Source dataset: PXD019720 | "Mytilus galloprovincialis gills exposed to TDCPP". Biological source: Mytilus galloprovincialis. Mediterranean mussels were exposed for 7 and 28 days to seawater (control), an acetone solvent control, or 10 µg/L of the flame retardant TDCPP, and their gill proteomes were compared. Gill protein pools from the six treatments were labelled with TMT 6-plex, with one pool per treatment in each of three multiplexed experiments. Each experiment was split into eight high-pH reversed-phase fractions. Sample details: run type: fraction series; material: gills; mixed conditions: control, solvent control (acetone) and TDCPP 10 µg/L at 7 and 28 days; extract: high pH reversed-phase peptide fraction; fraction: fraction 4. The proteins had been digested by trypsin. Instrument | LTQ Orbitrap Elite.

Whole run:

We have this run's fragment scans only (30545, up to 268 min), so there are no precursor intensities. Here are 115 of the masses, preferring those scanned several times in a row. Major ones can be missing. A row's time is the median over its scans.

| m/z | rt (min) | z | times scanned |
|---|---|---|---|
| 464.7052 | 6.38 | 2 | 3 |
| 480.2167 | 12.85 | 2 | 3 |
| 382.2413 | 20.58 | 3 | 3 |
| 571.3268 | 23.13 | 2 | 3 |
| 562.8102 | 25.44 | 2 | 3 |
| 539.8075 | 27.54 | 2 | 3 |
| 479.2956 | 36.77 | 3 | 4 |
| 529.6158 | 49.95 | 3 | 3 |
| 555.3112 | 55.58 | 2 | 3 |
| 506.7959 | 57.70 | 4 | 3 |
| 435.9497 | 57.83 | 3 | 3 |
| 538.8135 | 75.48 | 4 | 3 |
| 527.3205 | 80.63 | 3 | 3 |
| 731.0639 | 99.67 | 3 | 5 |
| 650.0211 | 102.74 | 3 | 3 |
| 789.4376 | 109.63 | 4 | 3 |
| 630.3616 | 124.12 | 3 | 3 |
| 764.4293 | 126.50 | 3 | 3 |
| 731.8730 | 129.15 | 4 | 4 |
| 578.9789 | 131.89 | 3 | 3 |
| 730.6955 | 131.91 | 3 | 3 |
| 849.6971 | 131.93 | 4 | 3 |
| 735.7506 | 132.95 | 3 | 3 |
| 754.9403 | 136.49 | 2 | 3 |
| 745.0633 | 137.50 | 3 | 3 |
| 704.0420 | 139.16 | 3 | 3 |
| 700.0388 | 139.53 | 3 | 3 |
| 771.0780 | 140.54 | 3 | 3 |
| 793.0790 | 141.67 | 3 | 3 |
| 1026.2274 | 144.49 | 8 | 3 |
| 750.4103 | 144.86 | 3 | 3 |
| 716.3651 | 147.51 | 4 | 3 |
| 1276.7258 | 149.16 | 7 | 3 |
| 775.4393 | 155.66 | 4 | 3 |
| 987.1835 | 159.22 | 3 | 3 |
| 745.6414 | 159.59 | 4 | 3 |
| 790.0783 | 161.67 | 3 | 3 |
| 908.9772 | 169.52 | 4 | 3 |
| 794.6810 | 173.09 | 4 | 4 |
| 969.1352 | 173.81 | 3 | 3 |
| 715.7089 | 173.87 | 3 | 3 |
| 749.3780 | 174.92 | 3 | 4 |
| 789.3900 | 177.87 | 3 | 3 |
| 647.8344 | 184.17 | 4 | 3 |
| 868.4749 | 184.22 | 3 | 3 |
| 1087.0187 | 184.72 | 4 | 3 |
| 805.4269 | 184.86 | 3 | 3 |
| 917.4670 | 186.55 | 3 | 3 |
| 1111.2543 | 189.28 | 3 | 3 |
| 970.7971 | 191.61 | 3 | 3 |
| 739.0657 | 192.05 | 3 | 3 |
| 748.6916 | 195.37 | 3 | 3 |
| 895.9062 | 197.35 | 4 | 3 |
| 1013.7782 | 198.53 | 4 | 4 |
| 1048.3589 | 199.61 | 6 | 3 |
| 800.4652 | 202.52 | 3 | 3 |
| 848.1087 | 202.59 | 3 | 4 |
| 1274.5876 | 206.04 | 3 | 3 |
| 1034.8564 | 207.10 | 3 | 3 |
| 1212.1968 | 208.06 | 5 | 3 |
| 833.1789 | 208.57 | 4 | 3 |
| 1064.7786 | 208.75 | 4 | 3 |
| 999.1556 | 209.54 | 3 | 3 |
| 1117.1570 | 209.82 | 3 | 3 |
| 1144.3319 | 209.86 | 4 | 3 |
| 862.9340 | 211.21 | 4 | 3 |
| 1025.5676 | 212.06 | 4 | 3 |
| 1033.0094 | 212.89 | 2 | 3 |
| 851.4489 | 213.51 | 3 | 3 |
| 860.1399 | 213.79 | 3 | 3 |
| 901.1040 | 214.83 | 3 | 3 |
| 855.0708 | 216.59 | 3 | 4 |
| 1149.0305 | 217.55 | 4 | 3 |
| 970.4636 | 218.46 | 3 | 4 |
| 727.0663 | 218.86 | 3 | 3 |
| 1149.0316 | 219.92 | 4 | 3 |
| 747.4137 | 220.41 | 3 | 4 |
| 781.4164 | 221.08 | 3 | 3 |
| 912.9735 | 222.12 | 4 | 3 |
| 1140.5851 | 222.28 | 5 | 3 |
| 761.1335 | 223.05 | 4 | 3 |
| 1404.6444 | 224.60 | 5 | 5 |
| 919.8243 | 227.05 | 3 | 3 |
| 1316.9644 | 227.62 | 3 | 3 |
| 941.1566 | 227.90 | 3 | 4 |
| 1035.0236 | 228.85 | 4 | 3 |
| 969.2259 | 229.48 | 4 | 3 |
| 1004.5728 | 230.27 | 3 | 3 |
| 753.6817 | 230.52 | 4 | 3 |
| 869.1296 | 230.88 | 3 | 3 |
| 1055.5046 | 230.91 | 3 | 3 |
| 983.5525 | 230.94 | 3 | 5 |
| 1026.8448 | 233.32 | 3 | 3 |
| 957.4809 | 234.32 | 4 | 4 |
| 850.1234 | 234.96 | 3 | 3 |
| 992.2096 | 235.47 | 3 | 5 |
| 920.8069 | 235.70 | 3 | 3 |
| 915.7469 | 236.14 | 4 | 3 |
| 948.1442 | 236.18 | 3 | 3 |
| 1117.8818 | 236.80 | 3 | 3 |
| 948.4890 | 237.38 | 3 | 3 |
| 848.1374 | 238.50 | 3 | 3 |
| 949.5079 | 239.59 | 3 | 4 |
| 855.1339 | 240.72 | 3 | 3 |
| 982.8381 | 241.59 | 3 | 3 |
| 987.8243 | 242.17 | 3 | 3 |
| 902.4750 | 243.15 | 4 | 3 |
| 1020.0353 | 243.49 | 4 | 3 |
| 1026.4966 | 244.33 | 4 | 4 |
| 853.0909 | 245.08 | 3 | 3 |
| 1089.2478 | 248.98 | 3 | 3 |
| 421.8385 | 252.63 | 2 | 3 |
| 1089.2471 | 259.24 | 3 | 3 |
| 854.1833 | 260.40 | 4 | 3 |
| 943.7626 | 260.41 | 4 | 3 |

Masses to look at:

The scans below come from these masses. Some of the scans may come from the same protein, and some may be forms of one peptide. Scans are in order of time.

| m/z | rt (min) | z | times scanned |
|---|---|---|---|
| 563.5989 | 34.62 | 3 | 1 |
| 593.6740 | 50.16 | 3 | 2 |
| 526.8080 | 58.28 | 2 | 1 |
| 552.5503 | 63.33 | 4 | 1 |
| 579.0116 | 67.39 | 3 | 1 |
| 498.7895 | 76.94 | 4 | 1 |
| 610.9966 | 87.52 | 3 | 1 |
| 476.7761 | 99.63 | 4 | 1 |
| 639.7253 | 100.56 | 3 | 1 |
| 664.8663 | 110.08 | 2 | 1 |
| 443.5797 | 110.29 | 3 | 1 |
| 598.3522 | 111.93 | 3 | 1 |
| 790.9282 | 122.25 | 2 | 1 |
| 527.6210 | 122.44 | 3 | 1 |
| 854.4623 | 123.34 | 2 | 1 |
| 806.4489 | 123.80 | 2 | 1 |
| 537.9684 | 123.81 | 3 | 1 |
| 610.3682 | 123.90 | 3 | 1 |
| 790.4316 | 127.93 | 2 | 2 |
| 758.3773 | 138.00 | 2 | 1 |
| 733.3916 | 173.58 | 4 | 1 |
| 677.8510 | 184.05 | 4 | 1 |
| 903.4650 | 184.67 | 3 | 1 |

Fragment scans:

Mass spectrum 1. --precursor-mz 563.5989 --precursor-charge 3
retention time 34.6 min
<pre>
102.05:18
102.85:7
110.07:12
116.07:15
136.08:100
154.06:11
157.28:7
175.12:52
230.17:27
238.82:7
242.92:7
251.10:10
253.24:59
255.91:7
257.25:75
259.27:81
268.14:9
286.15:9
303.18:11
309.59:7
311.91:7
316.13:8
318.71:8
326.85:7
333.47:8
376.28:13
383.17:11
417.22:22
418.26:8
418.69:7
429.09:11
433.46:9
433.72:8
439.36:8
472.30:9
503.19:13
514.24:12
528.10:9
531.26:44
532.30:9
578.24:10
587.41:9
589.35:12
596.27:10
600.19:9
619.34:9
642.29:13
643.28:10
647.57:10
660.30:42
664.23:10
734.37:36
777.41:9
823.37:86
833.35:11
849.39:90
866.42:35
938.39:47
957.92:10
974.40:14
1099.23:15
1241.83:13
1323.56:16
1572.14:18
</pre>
Top hit: (+229.16)-RYSDDYENNQR
Estimated probability: 99%
Other candidates: n/a
Interpreted peaks:
ion	m/z
immonium Y	136.08
b5-NH3	849.39
y6	823.37
y1	175.12
y7	938.39
y4	531.26
y5	660.30
b4-NH3	734.37
b5	866.42
cleaved tag	230.17
y3	417.22
immonium E	102.05
y5-H2O	642.29
y4-NH3	514.24
y2	303.18
y5-NH3	643.28
int YS	251.10
y2-NH3	286.15
b2-NH3	532.30
b3-NH3	619.34
b5++	433.72

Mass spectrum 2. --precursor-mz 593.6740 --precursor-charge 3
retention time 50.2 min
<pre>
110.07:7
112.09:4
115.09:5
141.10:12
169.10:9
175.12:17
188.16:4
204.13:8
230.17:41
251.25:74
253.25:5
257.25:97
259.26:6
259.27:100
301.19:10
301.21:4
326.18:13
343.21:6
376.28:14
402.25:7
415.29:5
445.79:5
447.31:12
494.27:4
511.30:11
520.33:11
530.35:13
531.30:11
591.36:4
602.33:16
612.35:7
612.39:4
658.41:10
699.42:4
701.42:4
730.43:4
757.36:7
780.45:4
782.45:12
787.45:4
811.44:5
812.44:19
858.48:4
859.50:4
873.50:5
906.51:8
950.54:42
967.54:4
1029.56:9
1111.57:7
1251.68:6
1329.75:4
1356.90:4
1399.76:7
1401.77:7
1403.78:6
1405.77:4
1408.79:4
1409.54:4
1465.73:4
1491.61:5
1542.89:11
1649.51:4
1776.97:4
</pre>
Top hit: (+229.16)-ETAAARPAAVTPAPAR
Estimated probability: 99%
Other candidates: n/a
Interpreted peaks:
ion	m/z
y10	950.54
cleaved tag	230.17
b6-NH3	812.44
y1	175.12
b4	602.33
y3-NH3	326.18
y8	782.45
y5	511.30
b3	531.30
y6	612.35
y3	343.21
y15-NH3	1403.78
b11-NH3	1251.68
y5-NH3	494.27
immonium R-NH3	112.09

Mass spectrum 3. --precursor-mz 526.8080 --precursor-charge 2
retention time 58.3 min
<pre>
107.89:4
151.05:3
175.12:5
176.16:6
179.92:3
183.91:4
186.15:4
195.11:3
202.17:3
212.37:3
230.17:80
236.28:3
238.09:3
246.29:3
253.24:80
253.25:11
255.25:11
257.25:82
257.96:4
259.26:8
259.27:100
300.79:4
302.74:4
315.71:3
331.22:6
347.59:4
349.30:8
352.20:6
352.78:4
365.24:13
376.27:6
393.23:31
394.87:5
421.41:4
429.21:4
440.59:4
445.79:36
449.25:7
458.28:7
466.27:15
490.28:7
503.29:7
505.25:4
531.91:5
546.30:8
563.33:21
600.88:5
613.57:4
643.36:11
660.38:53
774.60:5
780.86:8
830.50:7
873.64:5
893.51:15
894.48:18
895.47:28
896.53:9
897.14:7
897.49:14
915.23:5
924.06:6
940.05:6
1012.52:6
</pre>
Top hit: (+229.16)-YPPPPPR
Estimated probability: 90%
Other candidates: n/a
Interpreted peaks:
ion	m/z
cleaved tag	230.17
y6	660.38
b1	393.23
y5	563.33
y4	466.27
a1	365.24
y6-NH3	643.36
y5-NH3	546.30
b2	490.28
y4-NH3	449.25
y3-NH3	352.20
y1	175.12

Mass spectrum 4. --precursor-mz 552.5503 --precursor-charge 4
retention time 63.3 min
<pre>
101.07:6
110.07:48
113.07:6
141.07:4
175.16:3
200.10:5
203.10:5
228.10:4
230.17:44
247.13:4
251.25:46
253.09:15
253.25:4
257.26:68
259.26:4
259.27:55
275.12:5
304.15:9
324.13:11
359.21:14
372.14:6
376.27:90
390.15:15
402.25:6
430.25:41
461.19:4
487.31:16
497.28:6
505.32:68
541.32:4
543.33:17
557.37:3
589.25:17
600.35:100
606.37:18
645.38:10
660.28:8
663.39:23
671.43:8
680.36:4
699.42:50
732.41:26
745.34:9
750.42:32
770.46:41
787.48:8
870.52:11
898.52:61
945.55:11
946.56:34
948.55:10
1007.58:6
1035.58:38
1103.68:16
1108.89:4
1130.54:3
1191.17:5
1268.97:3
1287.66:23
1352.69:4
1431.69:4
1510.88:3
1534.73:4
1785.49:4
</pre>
Top hit: (+229.16)-EALGVAQHHDAVSGTEK(+229.16)
Estimated probability: 99%
Other candidates: n/a
Interpreted peaks:
ion	m/z
b4	600.35
y1	376.27
y2	505.32
b7	898.52
b5	699.42
immonium H	110.07
cleaved tag	230.17
b6	770.46
b2	430.25
b8	1035.58
y5	750.42
y5-H2O	732.41
b10	1287.66
y4	663.39
y3	606.37
b3	543.33
y2-H2O	487.31
int HD	253.09
int HHD	390.15
b1	359.21
a7	870.52
int HDA	324.13
y4-H2O	645.38
a5	671.43
a2	402.25
a8	1007.58
immonium Q	101.07
int HH	275.12
int AQ	200.10
int HHDA	461.19
int HH-CO	247.13

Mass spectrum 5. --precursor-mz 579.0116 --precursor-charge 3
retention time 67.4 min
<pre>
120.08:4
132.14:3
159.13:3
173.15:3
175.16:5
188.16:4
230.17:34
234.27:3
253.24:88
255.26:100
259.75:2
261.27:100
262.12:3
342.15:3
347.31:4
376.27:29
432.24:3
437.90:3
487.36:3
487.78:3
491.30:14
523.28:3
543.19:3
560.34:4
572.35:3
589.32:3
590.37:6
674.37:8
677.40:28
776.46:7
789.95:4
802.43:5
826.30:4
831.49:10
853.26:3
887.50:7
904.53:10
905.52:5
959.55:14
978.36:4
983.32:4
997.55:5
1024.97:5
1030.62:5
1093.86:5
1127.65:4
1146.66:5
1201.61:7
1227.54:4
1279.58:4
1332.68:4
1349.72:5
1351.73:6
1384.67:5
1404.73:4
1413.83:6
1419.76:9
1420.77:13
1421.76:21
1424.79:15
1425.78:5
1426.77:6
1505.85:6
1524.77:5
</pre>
Top hit: (+229.16)-K(+229.16)EDQVSVDK(+229.16)
Estimated probability: 99%
Other candidates: n/a
Interpreted peaks:
ion	m/z
cleaved tag	230.17
y1	376.27
y4	677.40
y2	491.30
b4	959.55
y6	904.53
b3	831.49
y5	776.46
y6-NH3	887.50
y3	590.37
b6-H2O	1127.65
y3-H2O	572.35

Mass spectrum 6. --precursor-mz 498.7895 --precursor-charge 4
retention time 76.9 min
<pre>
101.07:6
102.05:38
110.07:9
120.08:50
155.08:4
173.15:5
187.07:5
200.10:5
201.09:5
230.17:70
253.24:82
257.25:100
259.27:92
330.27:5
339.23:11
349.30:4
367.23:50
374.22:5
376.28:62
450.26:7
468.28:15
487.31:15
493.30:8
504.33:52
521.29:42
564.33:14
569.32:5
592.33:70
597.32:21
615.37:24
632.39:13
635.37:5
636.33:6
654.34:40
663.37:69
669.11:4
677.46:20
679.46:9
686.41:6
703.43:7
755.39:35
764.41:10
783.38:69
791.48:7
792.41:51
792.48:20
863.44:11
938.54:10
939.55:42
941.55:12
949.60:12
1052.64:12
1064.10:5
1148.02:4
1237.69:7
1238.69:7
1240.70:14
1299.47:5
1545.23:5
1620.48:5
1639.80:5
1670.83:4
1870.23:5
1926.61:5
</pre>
Top hit: (+229.16)-HTEGEIFDTK(+229.16)K(+229.16)
Estimated probability: 99%
Other candidates: n/a
Interpreted peaks:
ion	m/z
cleaved tag	230.17
b5	783.38
y1	376.28
b1	367.23
immonium F	120.08
b4	654.34
immonium E	102.05
a5	755.39
b3	597.32
b2	468.28
y4	949.60
a1	339.23
immonium H	110.07
b2-H2O	450.26
b4-H2O	636.33
a3	569.32

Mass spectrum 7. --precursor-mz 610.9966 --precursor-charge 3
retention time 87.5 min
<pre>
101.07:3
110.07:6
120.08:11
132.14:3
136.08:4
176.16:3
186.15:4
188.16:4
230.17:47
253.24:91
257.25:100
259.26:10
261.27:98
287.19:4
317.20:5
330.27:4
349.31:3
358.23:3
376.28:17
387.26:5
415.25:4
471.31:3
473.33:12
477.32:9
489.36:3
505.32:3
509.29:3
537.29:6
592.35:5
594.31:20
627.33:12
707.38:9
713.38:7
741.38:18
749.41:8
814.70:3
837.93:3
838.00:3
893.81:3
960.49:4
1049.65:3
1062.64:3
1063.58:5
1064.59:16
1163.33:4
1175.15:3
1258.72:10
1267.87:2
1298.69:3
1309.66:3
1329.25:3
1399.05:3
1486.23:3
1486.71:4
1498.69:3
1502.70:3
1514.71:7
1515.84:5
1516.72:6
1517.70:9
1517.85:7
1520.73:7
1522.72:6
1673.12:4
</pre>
Top hit: (+229.16)-SGYGFINRDDTK(+229.16)
Estimated probability: 99%
Other candidates: n/a
Interpreted peaks:
ion	m/z
cleaved tag	230.17
b4	594.31
b5	741.38
y1	376.28
immonium F	120.08
y2	477.32
y4	707.38
a5	713.38
b3	537.29
b1	317.20
y3	592.35
immonium Y	136.08
y6-NH3	960.49
a3	509.29

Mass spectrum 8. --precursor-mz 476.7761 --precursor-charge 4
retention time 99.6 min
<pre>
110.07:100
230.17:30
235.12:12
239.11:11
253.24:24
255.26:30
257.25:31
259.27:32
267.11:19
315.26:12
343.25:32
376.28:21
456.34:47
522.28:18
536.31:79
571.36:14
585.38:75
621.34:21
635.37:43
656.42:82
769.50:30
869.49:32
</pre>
Top hit: (+229.16)-LIEAIHEPHVC(+57.02)K(+229.16)
Estimated probability: 99%
Other candidates: n/a
Interpreted peaks:
ion	m/z
immonium H	110.07
b4	656.42
y2	536.31
b3	585.38
b2	456.34
y3	635.37
b1	343.25
y5	869.49
cleaved tag	230.17
b5	769.50
y1	376.28
int HE	267.11
a1	315.26
int PH	235.12
int HE-CO	239.11

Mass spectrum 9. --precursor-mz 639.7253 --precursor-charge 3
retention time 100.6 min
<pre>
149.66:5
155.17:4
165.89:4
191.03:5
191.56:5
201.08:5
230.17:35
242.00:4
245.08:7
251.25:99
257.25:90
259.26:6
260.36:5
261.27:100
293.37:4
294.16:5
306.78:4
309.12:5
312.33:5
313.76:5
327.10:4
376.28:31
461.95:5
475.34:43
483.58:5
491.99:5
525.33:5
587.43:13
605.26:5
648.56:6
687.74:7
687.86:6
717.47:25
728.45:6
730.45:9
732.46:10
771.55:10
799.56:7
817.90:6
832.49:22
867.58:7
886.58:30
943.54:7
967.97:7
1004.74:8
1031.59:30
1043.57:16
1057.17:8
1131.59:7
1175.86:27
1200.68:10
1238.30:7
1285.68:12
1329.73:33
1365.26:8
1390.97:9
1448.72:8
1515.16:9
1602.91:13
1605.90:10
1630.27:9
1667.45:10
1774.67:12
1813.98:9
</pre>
Top hit: (+229.16)-K(+229.16)LADAQDEIVK(+229.16)
Estimated probability: 99%
Other candidates: n/a
Interpreted peaks:
ion	m/z
y2	475.34
cleaved tag	230.17
b8	1329.73
y1	376.28
y7	1031.59
b4	886.58
y4	717.47
y5	832.49
b1	587.43
b3	771.55
b7	1200.68
y6-NH3	943.54

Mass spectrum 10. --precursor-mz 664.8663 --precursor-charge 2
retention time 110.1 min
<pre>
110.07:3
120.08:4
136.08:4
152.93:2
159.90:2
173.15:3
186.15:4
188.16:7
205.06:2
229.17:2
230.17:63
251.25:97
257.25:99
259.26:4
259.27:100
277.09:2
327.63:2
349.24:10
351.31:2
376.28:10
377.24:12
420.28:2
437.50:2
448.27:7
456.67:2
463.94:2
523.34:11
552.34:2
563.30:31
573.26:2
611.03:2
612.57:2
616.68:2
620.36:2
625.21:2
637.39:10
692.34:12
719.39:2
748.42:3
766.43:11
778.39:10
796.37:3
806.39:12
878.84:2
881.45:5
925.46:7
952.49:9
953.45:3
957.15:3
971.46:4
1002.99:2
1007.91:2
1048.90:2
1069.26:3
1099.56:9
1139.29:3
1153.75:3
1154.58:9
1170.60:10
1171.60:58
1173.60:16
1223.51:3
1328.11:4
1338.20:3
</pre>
Top hit: (+229.16)-FADENFK(+229.16)
Estimated probability: 99%
Other candidates: n/a
Interpreted peaks:
ion	m/z
cleaved tag	230.17
b3	563.30
b4	692.34
b1	377.24
b5	806.39
y4	766.43
y2	523.34
y1	376.28
y3	637.39
a1	349.24
a5	778.39
y6	952.49
a6	925.46
b2	448.27
y5	881.45
immonium F	120.08
b6	953.45
y4-H2O	748.42
a2	420.28
y3-NH3	620.36

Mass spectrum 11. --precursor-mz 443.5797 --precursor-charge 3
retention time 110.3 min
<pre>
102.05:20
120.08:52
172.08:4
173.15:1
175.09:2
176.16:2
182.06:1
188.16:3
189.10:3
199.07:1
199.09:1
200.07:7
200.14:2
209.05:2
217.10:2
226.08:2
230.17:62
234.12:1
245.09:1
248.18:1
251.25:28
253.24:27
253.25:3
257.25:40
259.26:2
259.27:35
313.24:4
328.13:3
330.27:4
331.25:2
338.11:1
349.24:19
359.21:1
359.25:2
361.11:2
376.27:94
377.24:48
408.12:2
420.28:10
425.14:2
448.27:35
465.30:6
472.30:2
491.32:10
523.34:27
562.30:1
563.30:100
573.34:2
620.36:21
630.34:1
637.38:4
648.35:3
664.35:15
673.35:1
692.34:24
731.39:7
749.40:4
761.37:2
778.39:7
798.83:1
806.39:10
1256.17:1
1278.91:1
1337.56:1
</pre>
The same neutral mass as scan 10, in a different charge state and at about the same time. Shared peaks include that scan's b1, b2, b3, b4, b5, y1, y2 and y3.
Top hit: (+229.16)-FADENFK(+229.16)
Estimated probability: 99%
Other candidates: n/a
Interpreted peaks:
ion	m/z
b3	563.30
y1	376.27
cleaved tag	230.17
immonium F	120.08
b1	377.24
b2	448.27
y2	523.34
b4	692.34
y3-NH3	620.36
immonium E	102.05
a1	349.24
a4	664.35
b5	806.39
a2	420.28
a5	778.39
y3	637.38
y4-NH3	749.40
y1-NH3	359.25

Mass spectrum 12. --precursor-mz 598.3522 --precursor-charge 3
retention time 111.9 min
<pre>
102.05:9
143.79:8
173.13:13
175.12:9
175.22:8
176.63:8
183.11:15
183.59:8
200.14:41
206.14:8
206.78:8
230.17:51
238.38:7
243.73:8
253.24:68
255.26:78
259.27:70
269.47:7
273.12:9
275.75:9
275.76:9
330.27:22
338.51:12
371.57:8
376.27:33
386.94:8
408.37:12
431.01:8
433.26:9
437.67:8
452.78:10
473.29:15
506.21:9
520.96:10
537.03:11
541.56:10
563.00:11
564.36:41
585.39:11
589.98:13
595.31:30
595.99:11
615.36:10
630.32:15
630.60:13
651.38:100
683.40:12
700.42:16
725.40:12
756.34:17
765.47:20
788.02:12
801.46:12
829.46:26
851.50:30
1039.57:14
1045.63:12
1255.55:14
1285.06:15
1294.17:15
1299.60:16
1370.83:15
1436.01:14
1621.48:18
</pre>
Top hit: NLK(+229.16)DELSLSSTK(+229.16)
Estimated probability: 99%
Other candidates: n/a
Interpreted peaks:
ion	m/z
y4	651.38
cleaved tag	230.17
a2	200.14
y3	564.36
y1	376.27
y6	851.50
b5	829.46
b4	700.42
b4-NH3	683.40
a5	801.46
b3	585.39
immonium E	102.05

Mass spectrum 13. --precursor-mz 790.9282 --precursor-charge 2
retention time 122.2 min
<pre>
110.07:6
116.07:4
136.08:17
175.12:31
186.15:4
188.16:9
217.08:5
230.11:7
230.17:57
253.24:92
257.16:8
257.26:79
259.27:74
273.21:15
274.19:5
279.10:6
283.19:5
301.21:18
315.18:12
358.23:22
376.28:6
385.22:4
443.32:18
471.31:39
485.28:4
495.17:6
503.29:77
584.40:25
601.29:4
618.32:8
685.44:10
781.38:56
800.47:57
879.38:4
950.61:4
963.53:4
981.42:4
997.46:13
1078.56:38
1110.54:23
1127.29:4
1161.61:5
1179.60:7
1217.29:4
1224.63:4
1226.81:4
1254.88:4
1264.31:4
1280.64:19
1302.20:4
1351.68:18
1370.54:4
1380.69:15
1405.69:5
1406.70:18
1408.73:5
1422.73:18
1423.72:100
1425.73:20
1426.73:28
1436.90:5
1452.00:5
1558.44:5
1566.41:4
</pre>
Top hit: (+229.16)-AGLLTDYDTQVR
Estimated probability: 99%
Other candidates: n/a
Interpreted peaks:
ion	m/z
y4	503.29
b6	800.47
cleaved tag	230.17
y6	781.38
b3	471.31
b8	1078.56
y1	175.12
b4	584.40
y9	1110.54
b2	358.23
y11	1280.64
a3	443.32
b1	301.21
immonium Y	136.08
a1	273.21
y8	997.46
b5	685.44
y2-NH3	257.16
y5	618.32
int TQ	230.11
b9	1179.60
int DY	279.10
int TDYD	495.17
b9-H2O	1161.61
y2	274.19
int TD	217.08
b7	963.53
y7-NH3	879.38
y5-NH3	601.29
y4-H2O	485.28
y3-NH3	385.22

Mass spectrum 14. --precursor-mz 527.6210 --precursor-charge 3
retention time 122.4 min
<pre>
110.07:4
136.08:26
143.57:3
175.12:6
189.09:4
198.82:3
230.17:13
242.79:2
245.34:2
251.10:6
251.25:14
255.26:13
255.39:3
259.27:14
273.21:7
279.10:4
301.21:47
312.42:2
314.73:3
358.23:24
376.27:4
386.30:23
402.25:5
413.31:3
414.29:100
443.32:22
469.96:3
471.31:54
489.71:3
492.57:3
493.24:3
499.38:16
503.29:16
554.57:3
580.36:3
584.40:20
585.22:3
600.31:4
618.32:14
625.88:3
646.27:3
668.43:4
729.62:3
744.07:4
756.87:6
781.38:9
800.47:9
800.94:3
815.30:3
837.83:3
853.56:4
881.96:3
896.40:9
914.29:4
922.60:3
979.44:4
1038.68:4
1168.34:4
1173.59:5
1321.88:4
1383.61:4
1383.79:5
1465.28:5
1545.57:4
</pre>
Same neutral mass as scan 13, at another charge and at about the same time. Shared peaks include scan 13's b2, b3, b4, b6, y1, y4, y5 and y6.
Top hit: (+229.16)-AGLLTDYDTQVR
Estimated probability: 99%
Other candidates: n/a
Interpreted peaks:
ion	m/z
b3	471.31
b1	301.21
immonium Y	136.08
b2	358.23
a3	443.32
b4	584.40
y4	503.29
y5	618.32
cleaved tag	230.17
y6	781.38
y7	896.40
b6	800.47
a1	273.21
y1	175.12
int DY-CO	251.10
y3	402.25
int DY	279.10
y8-H2O	979.44
y5-H2O	600.31

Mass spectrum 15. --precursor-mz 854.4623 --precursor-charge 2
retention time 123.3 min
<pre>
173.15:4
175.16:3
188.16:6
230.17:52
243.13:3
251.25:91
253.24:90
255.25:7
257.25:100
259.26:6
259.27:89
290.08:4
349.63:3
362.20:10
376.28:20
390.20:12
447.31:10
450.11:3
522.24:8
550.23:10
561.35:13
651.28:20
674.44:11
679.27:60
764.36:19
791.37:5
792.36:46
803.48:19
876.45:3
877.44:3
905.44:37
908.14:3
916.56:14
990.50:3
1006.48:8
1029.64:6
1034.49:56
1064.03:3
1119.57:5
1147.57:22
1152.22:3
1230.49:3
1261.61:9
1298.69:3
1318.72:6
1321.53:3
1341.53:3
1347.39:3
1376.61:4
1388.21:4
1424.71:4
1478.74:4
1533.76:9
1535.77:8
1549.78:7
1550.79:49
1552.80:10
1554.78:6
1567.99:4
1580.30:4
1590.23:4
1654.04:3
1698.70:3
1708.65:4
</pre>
Top hit: (+229.16)-C(+57.02)C(+57.02)EIIELNAK(+229.16)
Estimated probability: 99%
Other candidates: n/a
Interpreted peaks:
ion	m/z
b3	679.27
b6	1034.49
cleaved tag	230.17
b4	792.36
b5	905.44
b7	1147.57
a3	651.28
y1	376.28
y5	803.48
a4	764.36
y6	916.56
y3	561.35
b1	390.20
y4	674.44
a1	362.20
b2	550.23
y2	447.31
b8	1261.61
a6	1006.48
a2	522.24
y9	1318.72
y7	1029.64
a7	1119.57
a5	877.44

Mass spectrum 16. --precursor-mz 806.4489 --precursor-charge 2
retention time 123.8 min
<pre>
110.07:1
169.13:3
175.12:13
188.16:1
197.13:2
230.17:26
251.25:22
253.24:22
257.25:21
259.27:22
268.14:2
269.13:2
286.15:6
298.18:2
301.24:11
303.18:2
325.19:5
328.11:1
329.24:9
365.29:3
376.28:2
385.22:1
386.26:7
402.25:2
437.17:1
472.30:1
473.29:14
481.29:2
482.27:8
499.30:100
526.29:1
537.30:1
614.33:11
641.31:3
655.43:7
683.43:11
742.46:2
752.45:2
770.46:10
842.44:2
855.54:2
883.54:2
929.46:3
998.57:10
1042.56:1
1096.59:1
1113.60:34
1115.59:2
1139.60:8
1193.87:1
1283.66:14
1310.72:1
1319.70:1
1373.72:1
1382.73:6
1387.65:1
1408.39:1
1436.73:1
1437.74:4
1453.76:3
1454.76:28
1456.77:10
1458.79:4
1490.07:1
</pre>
Top hit: (+229.16)-VGSPLSIDDPVQR
Estimated probability: 99%
Other candidates: n/a
Interpreted peaks:
ion	m/z
y4	499.30
b9	1113.60
cleaved tag	230.17
y12	1283.66
b3	473.29
y1	175.12
b5	683.43
a1	301.24
y5	614.33
b8	998.57
b6	770.46
b1	329.24
y4-NH3	482.27
y10	1139.60
b2	386.26
a5	655.43
y2-NH3	286.15
int PVQ	325.19
int PV-CO	169.13
y8	929.46
int PLSIDD	641.31
b6-H2O	752.45
y2	303.18
int SPL	298.18
y7	842.44
a7	855.54
b7	883.54
y3	402.25
int PV	197.13
a6	742.46
y4-H2O	481.29
int DDP	328.11
y3-NH3	385.22
int PLSID	526.29
y9	1042.56

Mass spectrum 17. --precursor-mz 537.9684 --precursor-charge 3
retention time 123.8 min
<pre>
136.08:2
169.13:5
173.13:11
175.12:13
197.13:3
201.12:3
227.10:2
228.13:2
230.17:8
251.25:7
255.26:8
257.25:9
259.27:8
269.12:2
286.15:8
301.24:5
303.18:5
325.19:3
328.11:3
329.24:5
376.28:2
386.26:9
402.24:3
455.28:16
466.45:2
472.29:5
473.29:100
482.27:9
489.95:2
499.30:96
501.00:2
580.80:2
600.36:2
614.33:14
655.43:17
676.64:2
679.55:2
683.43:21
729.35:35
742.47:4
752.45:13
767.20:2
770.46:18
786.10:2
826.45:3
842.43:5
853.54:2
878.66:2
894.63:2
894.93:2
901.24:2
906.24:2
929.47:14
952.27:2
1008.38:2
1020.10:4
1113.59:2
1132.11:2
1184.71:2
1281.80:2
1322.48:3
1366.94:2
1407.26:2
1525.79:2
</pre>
Same neutral mass as scan 16, at another charge and at about the same time. Recurring here: scan 16's b9, y1, y2, y3, y4, y5, y7 and y8.
Top hit: (+229.16)-VGSPLSIDDPVQR
Estimated probability: 99%
Other candidates: n/a
Interpreted peaks:
ion	m/z
b3	473.29
y4	499.30
y6	729.35
b5	683.43
b6	770.46
a5	655.43
b3-H2O	455.28
y8	929.47
y5	614.33
b6-H2O	752.45
y1	175.12
int LS-CO	173.13
b2	386.26
y4-NH3	482.27
y2-NH3	286.15
cleaved tag	230.17
b1	329.24
int PV-CO	169.13
a1	301.24
y2	303.18
y7	842.43
a6	742.47
int PVQ	325.19
int PV	197.13
int LS	201.12
y3	402.24
int DDP	328.11
int VQ	228.13
b9	1113.59

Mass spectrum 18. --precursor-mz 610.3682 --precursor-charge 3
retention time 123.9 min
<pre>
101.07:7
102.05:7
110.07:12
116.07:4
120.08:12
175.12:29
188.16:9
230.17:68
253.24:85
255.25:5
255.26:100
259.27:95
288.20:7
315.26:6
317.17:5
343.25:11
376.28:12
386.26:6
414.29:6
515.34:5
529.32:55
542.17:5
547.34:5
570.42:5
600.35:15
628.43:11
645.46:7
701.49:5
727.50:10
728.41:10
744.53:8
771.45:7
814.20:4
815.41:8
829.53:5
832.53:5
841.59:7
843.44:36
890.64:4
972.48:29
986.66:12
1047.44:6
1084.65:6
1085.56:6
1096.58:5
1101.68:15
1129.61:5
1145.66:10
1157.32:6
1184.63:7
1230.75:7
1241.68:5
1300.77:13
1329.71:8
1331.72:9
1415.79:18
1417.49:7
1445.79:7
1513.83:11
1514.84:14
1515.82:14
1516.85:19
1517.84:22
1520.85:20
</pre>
Top hit: (+229.16)-LADAQDEIVK(+229.16)LR
Estimated probability: 99%
Other candidates: n/a
Interpreted peaks:
ion	m/z
cleaved tag	230.17
b3	529.32
b6	843.44
b7	972.48
y1	175.12
y10	1415.79
y7	1101.68
b4	600.35
y9	1300.77
y6	986.66
y3-NH3	628.43
b1	343.25
b5	728.41
y4-NH3	727.50
y4	744.53
b9	1184.63
immonium E	102.05
immonium Q	101.07
b10++	771.45
y3	645.46
y2	288.20
b2	414.29
b8	1085.56
a1	315.26
y7-NH3	1084.65
int IVK(+229.16)	570.42

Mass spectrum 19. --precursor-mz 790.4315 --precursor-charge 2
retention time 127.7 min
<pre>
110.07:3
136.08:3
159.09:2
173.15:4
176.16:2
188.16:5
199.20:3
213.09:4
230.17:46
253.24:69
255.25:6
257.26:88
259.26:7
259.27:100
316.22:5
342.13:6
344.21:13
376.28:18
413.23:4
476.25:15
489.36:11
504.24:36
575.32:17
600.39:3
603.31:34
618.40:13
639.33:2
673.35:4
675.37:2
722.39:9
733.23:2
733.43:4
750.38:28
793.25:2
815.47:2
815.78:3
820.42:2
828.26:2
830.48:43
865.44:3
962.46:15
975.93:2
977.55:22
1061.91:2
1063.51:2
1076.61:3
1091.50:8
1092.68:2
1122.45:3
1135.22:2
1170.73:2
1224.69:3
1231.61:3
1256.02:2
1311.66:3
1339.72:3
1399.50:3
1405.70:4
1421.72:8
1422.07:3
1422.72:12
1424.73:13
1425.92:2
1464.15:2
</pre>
Top hit: (+229.16)-NC(+57.02)VFPDELK(+229.16)
Estimated probability: 99%
Other candidates: n/a
Interpreted peaks:
ion	m/z
cleaved tag	230.17
y5	830.48
b2	504.24
b3	603.31
b4	750.38
y6	977.55
y1	376.28
a3	575.32
b6	962.46
a2	476.25
b1	344.21
y3	618.40
y2	489.36
a4	722.39
b7	1091.50
int PDE	342.13
a1	316.22
y4	733.43
y7	1076.61
y3-H2O	600.39
a7	1063.51

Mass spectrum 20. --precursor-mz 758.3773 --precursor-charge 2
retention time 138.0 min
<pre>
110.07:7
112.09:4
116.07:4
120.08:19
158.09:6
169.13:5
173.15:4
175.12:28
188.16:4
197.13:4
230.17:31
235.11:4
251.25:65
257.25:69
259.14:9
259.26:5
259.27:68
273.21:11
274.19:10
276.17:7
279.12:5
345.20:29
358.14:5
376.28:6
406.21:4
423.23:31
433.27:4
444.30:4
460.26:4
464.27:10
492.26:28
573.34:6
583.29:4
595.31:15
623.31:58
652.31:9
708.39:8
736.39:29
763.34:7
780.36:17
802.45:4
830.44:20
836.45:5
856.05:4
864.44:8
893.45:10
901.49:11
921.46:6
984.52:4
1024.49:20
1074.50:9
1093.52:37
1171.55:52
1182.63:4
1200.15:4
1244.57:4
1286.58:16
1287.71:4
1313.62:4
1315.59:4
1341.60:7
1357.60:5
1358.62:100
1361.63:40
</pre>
Top hit: (+229.16)-DFMIQGGDFTR
Estimated probability: 99%
Other candidates: n/a
Interpreted peaks:
ion	m/z
b3	623.31
y10	1171.55
b8	1093.52
cleaved tag	230.17
y3	423.23
b1	345.20
b4	736.39
b2	492.26
y1	175.12
y9	1024.49
immonium F	120.08
y7	780.36
a3	595.31
y8	893.45
a2	464.27
y2-NH3	259.14
y6	652.31
b5	864.44
a4	708.39
y7-NH3	763.34
y2	276.17
y1-NH3	158.09
b6	921.46
a5	836.45
int FM	279.12
int QGGD	358.14
y3-NH3	406.21
immonium R-NH3	112.09

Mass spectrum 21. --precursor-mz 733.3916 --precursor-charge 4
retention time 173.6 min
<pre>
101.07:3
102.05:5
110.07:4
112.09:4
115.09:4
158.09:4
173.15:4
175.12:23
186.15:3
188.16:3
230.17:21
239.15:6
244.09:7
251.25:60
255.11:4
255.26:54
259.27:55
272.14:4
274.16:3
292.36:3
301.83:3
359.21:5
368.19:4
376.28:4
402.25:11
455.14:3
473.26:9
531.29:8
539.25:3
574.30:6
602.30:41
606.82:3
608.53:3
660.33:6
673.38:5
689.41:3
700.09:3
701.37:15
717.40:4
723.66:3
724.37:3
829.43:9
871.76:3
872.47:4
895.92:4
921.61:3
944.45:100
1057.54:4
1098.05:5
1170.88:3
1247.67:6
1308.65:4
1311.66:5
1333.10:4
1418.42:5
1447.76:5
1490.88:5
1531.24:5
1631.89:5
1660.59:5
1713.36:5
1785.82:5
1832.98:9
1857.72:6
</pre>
Top hit: (+229.16)-ENEVQDLRDELIETK(+229.16)EELNR
Estimated probability: 99%
Other candidates: n/a
Interpreted peaks:
ion	m/z
b6	944.45
b3	602.30
y1	175.12
cleaved tag	230.17
b4	701.37
y3	402.25
b5	829.43
b2	473.26
y4	531.29
int NE	244.09
y5	660.33
a3	574.30
y8	1247.67
immonium E	102.05
b1	359.21
a4	673.38
immonium R-NH3	112.09
y2-NH3	272.14
b7	1057.54
y1-NH3	158.09
int ETK(+229.16)E	717.40
immonium Q	101.07

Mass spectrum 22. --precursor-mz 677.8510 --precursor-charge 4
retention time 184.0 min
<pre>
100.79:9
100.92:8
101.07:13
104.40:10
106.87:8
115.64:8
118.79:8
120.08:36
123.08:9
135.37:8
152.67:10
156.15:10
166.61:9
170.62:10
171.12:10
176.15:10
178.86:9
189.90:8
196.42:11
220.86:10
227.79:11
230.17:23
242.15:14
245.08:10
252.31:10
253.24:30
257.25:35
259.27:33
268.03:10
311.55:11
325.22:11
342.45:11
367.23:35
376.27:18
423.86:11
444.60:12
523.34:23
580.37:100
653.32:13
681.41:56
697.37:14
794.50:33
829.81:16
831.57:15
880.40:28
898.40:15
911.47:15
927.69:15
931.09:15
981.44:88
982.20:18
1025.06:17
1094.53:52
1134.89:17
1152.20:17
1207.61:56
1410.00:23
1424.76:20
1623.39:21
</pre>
Top hit: (+229.16)-HPEGDDTLLQFTSDELTGFK(+229.16)
Estimated probability: 99%
Other candidates: n/a
Interpreted peaks:
ion	m/z
y3	580.37
b7	981.44
y4	681.41
b9	1207.61
b8	1094.53
immonium F	120.08
b1	367.23
y5	794.50
b6	880.40
cleaved tag	230.17
y2	523.34
y1	376.27
int LQ	242.15
immonium Q	101.07
int DE	245.08

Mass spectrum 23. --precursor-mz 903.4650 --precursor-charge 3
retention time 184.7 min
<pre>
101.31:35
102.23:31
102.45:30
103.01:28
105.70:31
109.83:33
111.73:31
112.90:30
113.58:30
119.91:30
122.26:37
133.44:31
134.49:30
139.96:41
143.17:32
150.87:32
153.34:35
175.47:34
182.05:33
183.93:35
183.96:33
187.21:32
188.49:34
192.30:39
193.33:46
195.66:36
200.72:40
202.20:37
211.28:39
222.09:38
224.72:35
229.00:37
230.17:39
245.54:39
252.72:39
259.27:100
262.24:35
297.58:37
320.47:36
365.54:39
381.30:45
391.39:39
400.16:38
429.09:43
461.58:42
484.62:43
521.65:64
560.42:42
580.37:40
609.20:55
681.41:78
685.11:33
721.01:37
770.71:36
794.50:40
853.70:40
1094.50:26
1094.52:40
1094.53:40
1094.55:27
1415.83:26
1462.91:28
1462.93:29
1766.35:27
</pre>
Same neutral mass as scan 22, at another charge. The peaks in common include that scan's b8, y3, y4 and y5.
Top hit: (+229.16)-HPEGDDTLLQFTSDELTGFK(+229.16)
Estimated probability: 60%
Other candidates: n/a
Interpreted peaks:
ion	m/z
y4	681.41
b8	1094.53
y3	580.37
y5	794.50
cleaved tag	230.17

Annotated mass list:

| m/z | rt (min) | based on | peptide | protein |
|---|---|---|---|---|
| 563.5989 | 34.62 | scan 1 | (+229.16)-RYSDDYENNQR | Mitochondria-eating protein (A0A8B6E8G2) |
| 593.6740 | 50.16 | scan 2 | (+229.16)-ETAAARPAAVTPAPAR | RRM domain-containing protein (A0A8B6BZT7) |
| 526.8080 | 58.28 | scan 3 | (+229.16)-YPPPPPR | RRM domain-containing protein (A0A8B6BZT7) |
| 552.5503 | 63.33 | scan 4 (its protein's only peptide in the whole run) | (+229.16)-EALGVAQHHDAVSGTEK(+229.16) | Alpha-mannosidase (A0A8B6FCA2) (rests on one peptide) |
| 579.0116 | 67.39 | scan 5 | (+229.16)-K(+229.16)EDQVSVDK(+229.16) | Large ribosomal subunit protein eL6 (A0A8B6EI40) |
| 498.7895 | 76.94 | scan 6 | (+229.16)-HTEGEIFDTK(+229.16)K(+229.16) | Large ribosomal subunit protein eL6 (A0A8B6EI40) |
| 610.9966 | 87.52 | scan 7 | (+229.16)-SGYGFINRDDTK(+229.16) | Y-box-binding protein 1 (A0A8B6CIF3) |
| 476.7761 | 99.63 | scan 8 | (+229.16)-LIEAIHEPHVC(+57.02)K(+229.16) | CCHC-type domain-containing protein (A0A8B6F950) |
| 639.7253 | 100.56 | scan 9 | (+229.16)-K(+229.16)LADAQDEIVK(+229.16) | a variant or close relative of Mitochondria-eating protein (A0A8B6E8G2) |
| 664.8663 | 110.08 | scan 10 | (+229.16)-FADENFK(+229.16) | Peptidyl-prolyl cis-trans isomerase (A0A8B6C6Z2) |
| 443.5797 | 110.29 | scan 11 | (+229.16)-FADENFK(+229.16) | Peptidyl-prolyl cis-trans isomerase (A0A8B6C6Z2) |
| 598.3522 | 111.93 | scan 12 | NLK(+229.16)DELSLSSTK(+229.16) | Mitochondria-eating protein (A0A8B6E8G2) |
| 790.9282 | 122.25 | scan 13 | (+229.16)-AGLLTDYDTQVR | Mitochondria-eating protein (A0A8B6E8G2) |
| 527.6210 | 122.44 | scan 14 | (+229.16)-AGLLTDYDTQVR | Mitochondria-eating protein (A0A8B6E8G2) |
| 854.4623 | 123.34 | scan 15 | (+229.16)-C(+57.02)C(+57.02)EIIELNAK(+229.16) | Mitochondria-eating protein (A0A8B6E8G2) |
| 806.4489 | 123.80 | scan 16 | (+229.16)-VGSPLSIDDPVQR | Mitochondria-eating protein (A0A8B6E8G2) |
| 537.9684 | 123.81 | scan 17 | (+229.16)-VGSPLSIDDPVQR | Mitochondria-eating protein (A0A8B6E8G2) |
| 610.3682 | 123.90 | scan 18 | (+229.16)-LADAQDEIVK(+229.16)LR | Mitochondria-eating protein (A0A8B6E8G2) |
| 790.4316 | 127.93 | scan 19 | (+229.16)-NC(+57.02)VFPDELK(+229.16) | Alpha-galactosidase (A0A8B6FIB0) |
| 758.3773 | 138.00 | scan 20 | (+229.16)-DFMIQGGDFTR | Peptidyl-prolyl cis-trans isomerase (A0A8B6C6Z2) |
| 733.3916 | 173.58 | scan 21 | (+229.16)-ENEVQDLRDELIETK(+229.16)EELNR | a variant or close relative of Mitochondria-eating protein (A0A8B6E8G2) |
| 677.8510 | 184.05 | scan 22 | (+229.16)-HPEGDDTLLQFTSDELTGFK(+229.16) | Alpha-galactosidase (A0A8B6FIB0) |
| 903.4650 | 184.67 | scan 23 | (+229.16)-HPEGDDTLLQFTSDELTGFK(+229.16) (uncertain) | Alpha-galactosidase (A0A8B6FIB0), if the peptide is right |

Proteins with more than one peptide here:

- Scans 1, 9, 12, 13, 14, 15, 16, 17, 18 and 21: 8 peptides of Mitochondria-eating protein (MGAL_10B062351, A0A8B6E8G2) or of its close relatives.
- Scans 2 and 3: 2 peptides of RRM domain-containing protein (MGAL_10B020971, A0A8B6BZT7). These scans cover residues 326-332 and 469-484 of its 705 residues.
- Scans 5 and 6: 2 peptides of Large ribosomal subunit protein eL6 (MGAL_10B089532, A0A8B6EI40). These scans cover residues 152-162 and 172-180 of its 216 residues.
- Scans 10, 11 and 20: 2 peptides of Peptidyl-prolyl cis-trans isomerase (MGAL_10B022338, A0A8B6C6Z2). These scans cover residues 87-97 and 111-117 of its 208 residues.
- Scans 19 and 22: 2 peptides of Alpha-galactosidase (MGAL_10B030164, A0A8B6FIB0). These scans cover residues 23-31 and 36-55 of its 595 residues. Scan 23 may belong here too.